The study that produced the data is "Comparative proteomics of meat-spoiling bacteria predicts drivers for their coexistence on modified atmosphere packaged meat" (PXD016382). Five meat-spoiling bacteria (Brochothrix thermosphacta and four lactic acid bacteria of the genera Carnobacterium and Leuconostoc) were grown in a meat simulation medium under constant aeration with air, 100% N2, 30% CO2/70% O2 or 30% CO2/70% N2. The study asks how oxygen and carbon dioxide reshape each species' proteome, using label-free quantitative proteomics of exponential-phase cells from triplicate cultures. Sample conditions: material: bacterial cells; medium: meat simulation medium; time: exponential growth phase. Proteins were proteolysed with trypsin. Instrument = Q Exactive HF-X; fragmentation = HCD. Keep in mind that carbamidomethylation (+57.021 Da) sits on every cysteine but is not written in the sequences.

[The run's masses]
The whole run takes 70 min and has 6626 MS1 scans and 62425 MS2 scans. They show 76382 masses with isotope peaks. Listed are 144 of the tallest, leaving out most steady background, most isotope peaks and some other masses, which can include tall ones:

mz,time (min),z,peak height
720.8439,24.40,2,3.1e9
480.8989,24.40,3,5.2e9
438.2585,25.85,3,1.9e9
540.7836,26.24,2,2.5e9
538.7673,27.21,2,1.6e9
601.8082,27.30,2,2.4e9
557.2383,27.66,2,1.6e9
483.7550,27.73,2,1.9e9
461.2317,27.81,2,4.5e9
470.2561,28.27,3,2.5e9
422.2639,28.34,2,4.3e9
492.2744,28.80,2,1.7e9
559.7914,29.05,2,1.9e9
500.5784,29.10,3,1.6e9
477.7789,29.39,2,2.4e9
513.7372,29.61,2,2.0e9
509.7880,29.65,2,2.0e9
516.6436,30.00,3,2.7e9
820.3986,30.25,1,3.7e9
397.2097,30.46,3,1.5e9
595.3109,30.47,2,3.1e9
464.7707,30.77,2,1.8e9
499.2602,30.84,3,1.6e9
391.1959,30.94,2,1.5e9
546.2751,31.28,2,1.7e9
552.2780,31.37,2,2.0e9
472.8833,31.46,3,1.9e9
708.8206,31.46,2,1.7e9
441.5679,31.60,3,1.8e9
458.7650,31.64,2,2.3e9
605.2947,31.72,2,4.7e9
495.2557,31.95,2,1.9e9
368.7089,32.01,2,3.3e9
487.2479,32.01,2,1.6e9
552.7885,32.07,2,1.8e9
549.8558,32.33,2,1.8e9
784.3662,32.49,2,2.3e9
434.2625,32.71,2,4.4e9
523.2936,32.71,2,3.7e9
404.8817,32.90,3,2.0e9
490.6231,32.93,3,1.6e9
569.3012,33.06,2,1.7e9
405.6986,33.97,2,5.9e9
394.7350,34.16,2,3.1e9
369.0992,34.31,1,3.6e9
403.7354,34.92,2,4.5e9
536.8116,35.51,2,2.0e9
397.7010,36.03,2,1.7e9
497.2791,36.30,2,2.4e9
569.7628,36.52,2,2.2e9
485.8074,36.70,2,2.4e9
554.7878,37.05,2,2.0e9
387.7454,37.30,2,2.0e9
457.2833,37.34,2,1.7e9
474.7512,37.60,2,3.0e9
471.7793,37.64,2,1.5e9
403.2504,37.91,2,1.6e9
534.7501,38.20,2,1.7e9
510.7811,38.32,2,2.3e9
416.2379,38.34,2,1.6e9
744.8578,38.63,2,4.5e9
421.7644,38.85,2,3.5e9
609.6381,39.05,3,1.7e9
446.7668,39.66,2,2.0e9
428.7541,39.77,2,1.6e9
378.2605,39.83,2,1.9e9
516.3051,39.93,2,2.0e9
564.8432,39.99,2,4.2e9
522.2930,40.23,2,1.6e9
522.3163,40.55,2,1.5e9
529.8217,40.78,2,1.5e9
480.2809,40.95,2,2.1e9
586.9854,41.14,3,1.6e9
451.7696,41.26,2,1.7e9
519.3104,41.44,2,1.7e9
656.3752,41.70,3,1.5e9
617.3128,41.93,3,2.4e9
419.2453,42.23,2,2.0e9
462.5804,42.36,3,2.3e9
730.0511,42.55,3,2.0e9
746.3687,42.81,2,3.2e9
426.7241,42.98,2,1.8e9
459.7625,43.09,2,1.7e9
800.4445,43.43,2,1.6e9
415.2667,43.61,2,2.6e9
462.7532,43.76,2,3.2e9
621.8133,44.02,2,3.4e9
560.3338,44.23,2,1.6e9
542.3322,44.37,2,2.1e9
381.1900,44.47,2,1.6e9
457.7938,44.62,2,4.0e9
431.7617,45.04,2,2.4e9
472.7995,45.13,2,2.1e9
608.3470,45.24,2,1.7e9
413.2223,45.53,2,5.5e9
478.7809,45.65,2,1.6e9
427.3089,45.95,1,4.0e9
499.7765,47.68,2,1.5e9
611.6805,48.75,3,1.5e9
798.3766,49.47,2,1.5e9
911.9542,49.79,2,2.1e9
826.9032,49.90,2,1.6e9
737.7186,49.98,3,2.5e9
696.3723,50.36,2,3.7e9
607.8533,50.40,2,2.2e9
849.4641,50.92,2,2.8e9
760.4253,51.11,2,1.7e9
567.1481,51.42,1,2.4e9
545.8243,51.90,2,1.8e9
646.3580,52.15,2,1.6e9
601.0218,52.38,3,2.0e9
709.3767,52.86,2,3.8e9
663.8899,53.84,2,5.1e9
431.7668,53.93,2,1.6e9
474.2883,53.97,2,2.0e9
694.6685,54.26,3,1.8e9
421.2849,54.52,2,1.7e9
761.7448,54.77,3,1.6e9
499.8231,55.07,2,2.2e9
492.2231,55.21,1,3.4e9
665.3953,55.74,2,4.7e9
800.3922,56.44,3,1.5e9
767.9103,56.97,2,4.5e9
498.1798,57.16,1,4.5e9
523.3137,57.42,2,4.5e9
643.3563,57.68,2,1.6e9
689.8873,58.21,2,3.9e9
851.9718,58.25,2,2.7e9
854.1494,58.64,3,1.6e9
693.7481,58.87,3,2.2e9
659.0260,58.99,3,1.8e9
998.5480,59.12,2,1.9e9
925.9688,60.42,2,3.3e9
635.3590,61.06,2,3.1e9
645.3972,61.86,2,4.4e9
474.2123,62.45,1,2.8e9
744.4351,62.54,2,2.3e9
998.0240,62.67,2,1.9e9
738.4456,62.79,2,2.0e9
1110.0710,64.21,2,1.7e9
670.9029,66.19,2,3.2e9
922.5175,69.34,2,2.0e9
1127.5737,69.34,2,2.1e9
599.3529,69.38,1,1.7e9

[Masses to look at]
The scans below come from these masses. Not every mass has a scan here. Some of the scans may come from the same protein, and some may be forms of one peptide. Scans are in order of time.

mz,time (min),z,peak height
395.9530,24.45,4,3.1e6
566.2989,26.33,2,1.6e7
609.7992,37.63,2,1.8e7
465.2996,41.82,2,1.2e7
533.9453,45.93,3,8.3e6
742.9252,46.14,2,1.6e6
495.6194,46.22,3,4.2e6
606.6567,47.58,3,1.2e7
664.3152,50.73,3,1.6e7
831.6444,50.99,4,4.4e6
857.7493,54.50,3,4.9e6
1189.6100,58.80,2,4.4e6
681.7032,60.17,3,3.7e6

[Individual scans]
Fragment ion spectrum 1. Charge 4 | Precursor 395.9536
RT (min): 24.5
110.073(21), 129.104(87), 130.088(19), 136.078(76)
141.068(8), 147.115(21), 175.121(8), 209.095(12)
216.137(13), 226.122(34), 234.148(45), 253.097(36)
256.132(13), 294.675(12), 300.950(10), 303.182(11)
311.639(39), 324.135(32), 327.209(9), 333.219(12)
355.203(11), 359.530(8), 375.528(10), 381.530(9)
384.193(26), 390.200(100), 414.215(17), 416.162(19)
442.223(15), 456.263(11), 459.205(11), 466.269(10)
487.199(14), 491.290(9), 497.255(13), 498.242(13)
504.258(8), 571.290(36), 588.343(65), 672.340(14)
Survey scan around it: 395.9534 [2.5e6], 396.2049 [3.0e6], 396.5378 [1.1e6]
Rank 1: ADHYYTNKPSAVSK
Certainty: high, 99%
Peaks accounted for:
110.073 imm(H)
129.104 y1-H2O
130.088 y1-NH3
136.078 imm(Y)
147.115 y1
216.137 y2-H2O
234.148 y2
256.132 int. PSA
294.675 y6^2
324.135 b3
333.219 y3
355.203 int. PSAV
416.162 int. DHY
459.205 a4
466.269 y9^2
487.199 b4
491.290 y5
588.343 y6

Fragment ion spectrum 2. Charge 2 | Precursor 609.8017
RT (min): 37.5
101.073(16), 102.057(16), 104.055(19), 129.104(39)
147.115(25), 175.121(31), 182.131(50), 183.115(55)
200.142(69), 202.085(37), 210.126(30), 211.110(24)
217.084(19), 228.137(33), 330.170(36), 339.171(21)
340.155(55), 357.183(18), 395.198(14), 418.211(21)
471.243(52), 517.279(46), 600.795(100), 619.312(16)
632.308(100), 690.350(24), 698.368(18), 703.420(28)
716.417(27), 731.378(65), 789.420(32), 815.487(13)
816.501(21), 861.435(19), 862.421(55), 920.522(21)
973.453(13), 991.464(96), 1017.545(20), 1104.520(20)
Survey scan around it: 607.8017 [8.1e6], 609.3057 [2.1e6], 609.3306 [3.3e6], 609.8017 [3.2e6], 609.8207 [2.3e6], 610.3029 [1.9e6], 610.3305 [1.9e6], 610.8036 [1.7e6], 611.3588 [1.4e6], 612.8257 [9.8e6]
Rank 1: QVEMVDVNER
Certainty: high, 99%
Peaks accounted for:
101.073 a1
102.057 imm(E)
104.055 imm(M)
175.121 y1
200.142 a2
210.126 b2-H2O
211.110 b2-NH3
228.137 b2
339.171 b3-H2O
340.155 b3-NH3
357.183 b3
418.211 y3
517.279 y4
600.795 precursor-H2O^2
632.308 y5
731.378 y6
862.421 y7
973.453 y8-H2O
991.464 y8

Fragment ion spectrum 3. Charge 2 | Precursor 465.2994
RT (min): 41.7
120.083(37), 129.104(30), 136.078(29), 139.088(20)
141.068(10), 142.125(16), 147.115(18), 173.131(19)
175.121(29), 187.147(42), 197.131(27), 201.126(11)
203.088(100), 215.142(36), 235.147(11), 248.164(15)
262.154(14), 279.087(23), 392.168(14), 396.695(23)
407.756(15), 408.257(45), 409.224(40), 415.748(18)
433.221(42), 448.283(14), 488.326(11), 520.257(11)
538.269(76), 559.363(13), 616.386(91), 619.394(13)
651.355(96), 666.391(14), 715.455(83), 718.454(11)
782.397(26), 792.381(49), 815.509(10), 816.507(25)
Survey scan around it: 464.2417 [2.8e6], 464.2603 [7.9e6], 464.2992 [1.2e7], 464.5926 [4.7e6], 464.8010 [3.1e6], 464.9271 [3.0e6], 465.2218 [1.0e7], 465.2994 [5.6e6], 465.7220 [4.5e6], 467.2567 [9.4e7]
Rank 1: LTVGATIVR
Certainty: high, 99%
Peaks accounted for:
175.121 y1
187.147 a2
197.131 b2-H2O
215.142 b2
488.326 y4
559.363 y5
616.386 y6
715.455 y7
816.507 y8

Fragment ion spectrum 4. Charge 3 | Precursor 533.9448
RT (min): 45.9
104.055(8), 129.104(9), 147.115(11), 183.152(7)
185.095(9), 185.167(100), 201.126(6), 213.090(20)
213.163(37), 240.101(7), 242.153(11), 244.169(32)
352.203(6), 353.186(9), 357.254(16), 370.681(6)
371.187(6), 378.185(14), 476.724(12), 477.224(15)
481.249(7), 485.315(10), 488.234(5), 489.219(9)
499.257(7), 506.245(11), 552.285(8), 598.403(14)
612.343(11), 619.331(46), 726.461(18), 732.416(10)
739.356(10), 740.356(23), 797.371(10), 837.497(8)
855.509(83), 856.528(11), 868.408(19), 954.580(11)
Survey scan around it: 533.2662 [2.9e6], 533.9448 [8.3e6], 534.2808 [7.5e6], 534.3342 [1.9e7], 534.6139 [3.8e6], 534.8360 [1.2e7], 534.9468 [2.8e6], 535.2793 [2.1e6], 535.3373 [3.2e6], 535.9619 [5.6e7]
Rank 1: TIHAEMNAILQCAK
Certainty: high, 99%
Peaks accounted for:
104.055 imm(M)
129.104 y1-H2O
147.115 y1
201.126 y2-NH3
352.203 b3
378.185 y3
488.234 y4-H2O
489.219 y4-NH3
506.245 y4
552.285 b5
619.331 y5
732.416 y6
797.371 b7
868.408 b8
Probable co-eluting peptide: LVEQLQLPK/2 at m/z 534.33, with b2 213.163, y2 244.169, y3 357.254, y4 485.315, y5 598.403, y6 726.461, y7 855.509, y8 954.580

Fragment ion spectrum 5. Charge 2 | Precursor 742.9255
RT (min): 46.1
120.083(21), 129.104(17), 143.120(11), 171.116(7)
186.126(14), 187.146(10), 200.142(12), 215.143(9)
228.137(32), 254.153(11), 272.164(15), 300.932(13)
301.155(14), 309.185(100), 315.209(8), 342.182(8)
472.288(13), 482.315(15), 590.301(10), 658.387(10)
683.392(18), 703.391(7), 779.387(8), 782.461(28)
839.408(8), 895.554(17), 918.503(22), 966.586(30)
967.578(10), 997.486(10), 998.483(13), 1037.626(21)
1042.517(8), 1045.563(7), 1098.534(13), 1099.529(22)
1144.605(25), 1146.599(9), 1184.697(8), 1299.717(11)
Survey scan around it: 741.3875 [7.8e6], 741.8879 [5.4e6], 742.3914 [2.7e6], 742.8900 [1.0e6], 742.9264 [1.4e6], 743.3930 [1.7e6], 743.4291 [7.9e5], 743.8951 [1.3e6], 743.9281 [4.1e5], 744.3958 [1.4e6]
Rank 1: GKDFAAIVSNPPIR
Certainty: high, 99%
Peaks accounted for:
120.083 imm(F)
186.126 b2
301.155 b3
482.315 y4
590.301 b6
683.392 y6
703.391 b7
782.461 y7
895.554 y8
966.586 y9
1037.626 y10
1184.697 y11
1299.717 y12

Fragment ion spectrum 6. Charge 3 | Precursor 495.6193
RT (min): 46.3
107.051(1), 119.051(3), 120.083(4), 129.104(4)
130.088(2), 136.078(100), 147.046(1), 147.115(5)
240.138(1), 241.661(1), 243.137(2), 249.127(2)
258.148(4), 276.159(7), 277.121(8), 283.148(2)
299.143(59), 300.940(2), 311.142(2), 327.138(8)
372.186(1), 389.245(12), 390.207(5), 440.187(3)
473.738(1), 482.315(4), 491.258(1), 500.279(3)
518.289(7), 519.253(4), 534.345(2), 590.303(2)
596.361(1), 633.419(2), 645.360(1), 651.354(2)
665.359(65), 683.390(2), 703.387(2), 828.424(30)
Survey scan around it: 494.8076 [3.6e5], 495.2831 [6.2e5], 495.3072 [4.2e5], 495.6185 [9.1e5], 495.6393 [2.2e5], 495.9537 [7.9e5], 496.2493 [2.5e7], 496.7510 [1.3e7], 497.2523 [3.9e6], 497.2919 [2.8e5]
The same neutral mass as scan 5, at another charge and at about the same time. Shared peaks include that scan's b6, b7, y4 and y6.
Rank 1: GKDFAAIVSNPPIR
Certainty: fairly high, 90%
Peaks accounted for:
120.083 imm(F)
241.661 y4^2
283.148 b3-H2O
482.315 y4
590.303 b6
596.361 y5
683.390 y6
703.387 b7
Probable co-eluting peptide: YYFELEK/2 at m/z 496.25, with y1 147.115, y2 276.159, b2 327.138, y3 389.245, y4 518.289, y5 665.359, y6 828.424

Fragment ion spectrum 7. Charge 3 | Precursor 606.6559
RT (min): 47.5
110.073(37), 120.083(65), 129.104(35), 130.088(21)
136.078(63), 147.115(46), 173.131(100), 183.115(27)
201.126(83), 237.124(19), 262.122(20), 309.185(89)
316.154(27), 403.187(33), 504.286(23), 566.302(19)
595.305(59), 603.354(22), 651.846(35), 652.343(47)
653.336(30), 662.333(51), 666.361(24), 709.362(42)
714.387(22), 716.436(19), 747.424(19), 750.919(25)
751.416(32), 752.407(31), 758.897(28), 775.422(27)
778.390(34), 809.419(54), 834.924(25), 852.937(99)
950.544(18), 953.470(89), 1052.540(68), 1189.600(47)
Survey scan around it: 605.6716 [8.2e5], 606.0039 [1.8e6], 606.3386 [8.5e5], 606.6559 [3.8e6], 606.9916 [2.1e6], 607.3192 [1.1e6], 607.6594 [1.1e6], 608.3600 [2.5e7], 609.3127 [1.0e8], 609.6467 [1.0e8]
Rank 1: ISTVDIHVSDVYDQVK
Certainty: high, 99%
Peaks accounted for:
110.073 imm(H)
129.104 y1-H2O
130.088 y1-NH3
136.078 imm(Y)
147.115 y1
173.131 a2
183.115 b2-H2O
201.126 b2
316.154 int. TVD
403.187 int. STVD
595.305 y10^2
651.846 y11^2
652.343 y5
709.362 y12^2
758.897 y13^2
809.419 y14^2
852.937 y15^2
953.470 y8
1052.540 y9
1189.600 y10

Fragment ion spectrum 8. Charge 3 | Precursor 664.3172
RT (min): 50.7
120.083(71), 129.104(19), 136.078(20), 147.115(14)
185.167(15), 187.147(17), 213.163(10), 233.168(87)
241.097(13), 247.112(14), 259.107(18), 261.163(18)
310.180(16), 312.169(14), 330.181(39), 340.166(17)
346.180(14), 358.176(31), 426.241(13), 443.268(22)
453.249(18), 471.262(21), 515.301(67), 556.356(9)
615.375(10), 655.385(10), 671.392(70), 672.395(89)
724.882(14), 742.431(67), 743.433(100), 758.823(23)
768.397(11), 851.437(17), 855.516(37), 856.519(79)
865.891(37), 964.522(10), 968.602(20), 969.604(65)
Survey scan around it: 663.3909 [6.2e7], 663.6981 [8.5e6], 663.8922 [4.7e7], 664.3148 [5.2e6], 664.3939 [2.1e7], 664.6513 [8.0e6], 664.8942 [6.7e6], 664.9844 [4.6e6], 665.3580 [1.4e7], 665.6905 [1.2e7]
Rank 1: FITISCHDCGFTELYK
Certainty: fairly high, 90%
Peaks accounted for:
120.083 imm(F)
129.104 y1-H2O
136.078 imm(Y)
147.115 y1
233.168 a2
261.163 b2
310.180 y2
758.823 y12^2
865.891 y14^2
Probable co-eluting peptide: GGSGVLLAGVPGVSR/2 at m/z 663.39, with b4 259.107, b5 358.176, b6 471.262, y5 515.301, b8 655.385, y7 671.392, y8 742.431, y9 855.516, y10 968.602

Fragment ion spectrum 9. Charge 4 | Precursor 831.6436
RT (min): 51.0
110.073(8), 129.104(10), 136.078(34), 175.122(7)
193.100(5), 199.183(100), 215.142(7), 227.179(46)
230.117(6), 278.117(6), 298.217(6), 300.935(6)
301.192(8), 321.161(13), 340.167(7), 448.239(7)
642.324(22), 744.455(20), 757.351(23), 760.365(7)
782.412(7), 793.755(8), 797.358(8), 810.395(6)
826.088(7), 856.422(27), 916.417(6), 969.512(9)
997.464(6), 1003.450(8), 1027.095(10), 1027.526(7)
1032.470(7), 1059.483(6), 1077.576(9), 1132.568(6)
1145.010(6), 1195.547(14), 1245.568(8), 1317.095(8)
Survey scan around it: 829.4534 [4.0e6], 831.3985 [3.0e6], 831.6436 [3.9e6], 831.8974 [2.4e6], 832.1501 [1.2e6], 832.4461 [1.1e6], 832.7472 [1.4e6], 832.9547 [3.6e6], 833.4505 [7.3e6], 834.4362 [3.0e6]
Rank 1: IIAGGYN(+0.98)GSVTGDLHCIDEGCYIVDGHCLR at M+1
Certainty: low, 50%
Runners-up: IIAGGYNGSVTGDLHCIDEGCYIVDGHCLR at M+2 - very low, 35%
The 1 Da shift has two readings: isotope or deamidation.
Fragments explained for the first candidate:
110.073 imm(H)
136.078 imm(Y)
175.122 y1
199.183 a2
227.179 b2
278.117 int. GGY
298.217 b3
448.239 y3
642.324 y5
757.351 y6
797.358 y13^2
856.422 y7
969.512 y8
1132.568 y9
1145.010 y19^2
1195.547 y20^2
1317.095 y23^2

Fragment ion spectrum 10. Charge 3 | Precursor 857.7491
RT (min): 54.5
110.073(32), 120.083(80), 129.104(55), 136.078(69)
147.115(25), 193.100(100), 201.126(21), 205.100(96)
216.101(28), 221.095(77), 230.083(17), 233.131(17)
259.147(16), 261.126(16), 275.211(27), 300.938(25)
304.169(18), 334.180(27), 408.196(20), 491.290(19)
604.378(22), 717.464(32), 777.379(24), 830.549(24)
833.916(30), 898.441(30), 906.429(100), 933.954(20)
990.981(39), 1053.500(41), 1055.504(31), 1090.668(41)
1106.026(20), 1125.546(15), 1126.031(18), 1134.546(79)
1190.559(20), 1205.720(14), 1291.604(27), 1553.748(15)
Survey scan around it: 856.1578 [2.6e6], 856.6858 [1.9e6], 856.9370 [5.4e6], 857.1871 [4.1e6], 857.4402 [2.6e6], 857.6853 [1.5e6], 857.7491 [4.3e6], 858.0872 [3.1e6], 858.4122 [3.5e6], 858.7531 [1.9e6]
Rank 1: FGVGTENAEIYVTHFPCLQCTK
Certainty: high, 99%
Peaks accounted for:
110.073 imm(H)
120.083 imm(F)
129.104 y1-H2O
136.078 imm(Y)
147.115 y1
201.126 int. VT
205.100 b2
304.169 b3
408.196 y3
777.379 y12^2
833.916 y13^2
898.441 y14^2
906.429 y7
933.954 y15^2
990.981 y16^2
1053.500 y8
1055.504 y17^2
1106.026 y18^2
1126.031 y19-NH3^2
1134.546 y19^2
1190.559 y9
1291.604 y10
1553.748 y12

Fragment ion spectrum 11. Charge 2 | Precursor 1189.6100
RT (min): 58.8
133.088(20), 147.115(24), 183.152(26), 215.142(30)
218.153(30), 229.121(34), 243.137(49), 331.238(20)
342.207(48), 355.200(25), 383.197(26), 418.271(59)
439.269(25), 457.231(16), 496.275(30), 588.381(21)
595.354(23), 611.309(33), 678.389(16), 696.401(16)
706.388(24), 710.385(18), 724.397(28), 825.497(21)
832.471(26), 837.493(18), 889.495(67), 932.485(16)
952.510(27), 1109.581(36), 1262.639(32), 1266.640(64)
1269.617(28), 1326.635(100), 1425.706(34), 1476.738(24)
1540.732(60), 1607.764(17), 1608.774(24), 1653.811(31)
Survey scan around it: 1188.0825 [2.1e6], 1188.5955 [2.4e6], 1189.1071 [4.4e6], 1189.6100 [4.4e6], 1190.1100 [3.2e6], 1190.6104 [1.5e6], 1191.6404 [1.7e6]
Rank 1: ELVDGPILDVGCGYGPM(+15.99)GLSLAK at M+1
Certainty: high, 98%
Peaks accounted for:
147.115 y1
215.142 a2
218.153 y2
229.121 int. LD
243.137 b2
331.238 y3
342.207 b3
383.197 int. DGPI
418.271 y4
457.231 b4
588.381 y6
595.354 int. PILDVG
611.309 b6
696.401 a7
706.388 b7-H2O
724.397 b7
825.497 y9-CH4SO
832.471 y8
889.495 y9
932.485 y18^2
952.510 b9
1109.581 y11
1262.639 y13-CH4SO
1269.617 y12
1326.635 y13
1425.706 y14
1476.738 y15-CH4SO
1540.732 y15
1653.811 y16

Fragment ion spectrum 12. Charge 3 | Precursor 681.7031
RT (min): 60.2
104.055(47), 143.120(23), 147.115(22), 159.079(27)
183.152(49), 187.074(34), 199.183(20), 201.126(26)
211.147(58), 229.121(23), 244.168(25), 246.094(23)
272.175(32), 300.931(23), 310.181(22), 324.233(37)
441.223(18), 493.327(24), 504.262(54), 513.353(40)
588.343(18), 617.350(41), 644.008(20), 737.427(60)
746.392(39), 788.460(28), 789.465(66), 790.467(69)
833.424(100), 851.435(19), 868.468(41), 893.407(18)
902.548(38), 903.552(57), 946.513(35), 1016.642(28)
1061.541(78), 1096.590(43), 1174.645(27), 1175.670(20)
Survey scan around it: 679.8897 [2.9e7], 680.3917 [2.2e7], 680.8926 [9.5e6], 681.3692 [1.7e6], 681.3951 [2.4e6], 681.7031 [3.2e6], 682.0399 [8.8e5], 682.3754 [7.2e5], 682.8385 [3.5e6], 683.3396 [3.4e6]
Rank 1: LPLLEGNMLDLSEIGHYK at M+1
Certainty: high, 98%
Peaks accounted for:
104.055 imm(M)
147.115 y1
159.079 int. EG-CO
183.152 a2
187.074 int. EG
201.126 int. LS
211.147 b2
229.121 int. LD
246.094 int. NM
310.181 y2
324.233 b3
504.262 y4
617.350 y5
737.427 b7
746.392 y6
833.424 y7
851.435 b8-NH3
868.468 b8
946.513 y8
1061.541 y9
1096.590 b10

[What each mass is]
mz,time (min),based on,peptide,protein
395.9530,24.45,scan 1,ADHYYTNKPSAVSK,Class I SAM-dependent methyltransferase (A0AAW9K4J4)
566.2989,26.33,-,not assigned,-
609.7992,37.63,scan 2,QVEMVDVNER,Class I SAM-dependent methyltransferase (A0AAW9K4J4)
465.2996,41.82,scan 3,LTVGATIVR,ComE operon protein 2 (A0AAW9JXF5)
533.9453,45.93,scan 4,TIHAEMNAILQCAK,ComE operon protein 2 (A0AAW9JXF5)
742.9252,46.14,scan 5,GKDFAAIVSNPPIR,Class I SAM-dependent methyltransferase (A0AAW9K4J4)
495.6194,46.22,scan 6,GKDFAAIVSNPPIR,Class I SAM-dependent methyltransferase (A0AAW9K4J4)
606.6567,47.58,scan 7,ISTVDIHVSDVYDQVK,Class I SAM-dependent methyltransferase (A0AAW9K4J4)
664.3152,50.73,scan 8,FITISCHDCGFTELYK,Zinc ribbon domain-containing protein (A0AAW9JM58)
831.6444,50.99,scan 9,IIAGGYN(+0.98)GSVTGDLHCIDEGCYIVDGHCLR at M+1 (uncertain),ComE operon protein 2 (A0AAW9JXF5)
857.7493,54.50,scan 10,FGVGTENAEIYVTHFPCLQCTK,ComE operon protein 2 (A0AAW9JXF5)
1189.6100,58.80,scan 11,ELVDGPILDVGCGYGPM(+15.99)GLSLAK at M+1,Class I SAM-dependent methyltransferase (A0AAW9K4J4)
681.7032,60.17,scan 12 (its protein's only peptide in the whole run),LPLLEGNMLDLSEIGHYK at M+1,Class I SAM-dependent methyltransferase (A0AAW9K7D4) (rests on one peptide)

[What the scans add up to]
- Scans 1, 2, 5, 6, 7 and 11: 5 peptides of Class I SAM-dependent methyltransferase (RAK27_12575, A0AAW9K4J4). These scans cover residues 2-15, 57-79, 85-94 and 108-137 of its 203 residues.
- Scans 3, 4, 9 and 10: 4 peptides of ComE operon protein 2 (RAK27_16845, A0AAW9JXF5). These scans cover residues 26-34 and 38-103 of its 159 residues.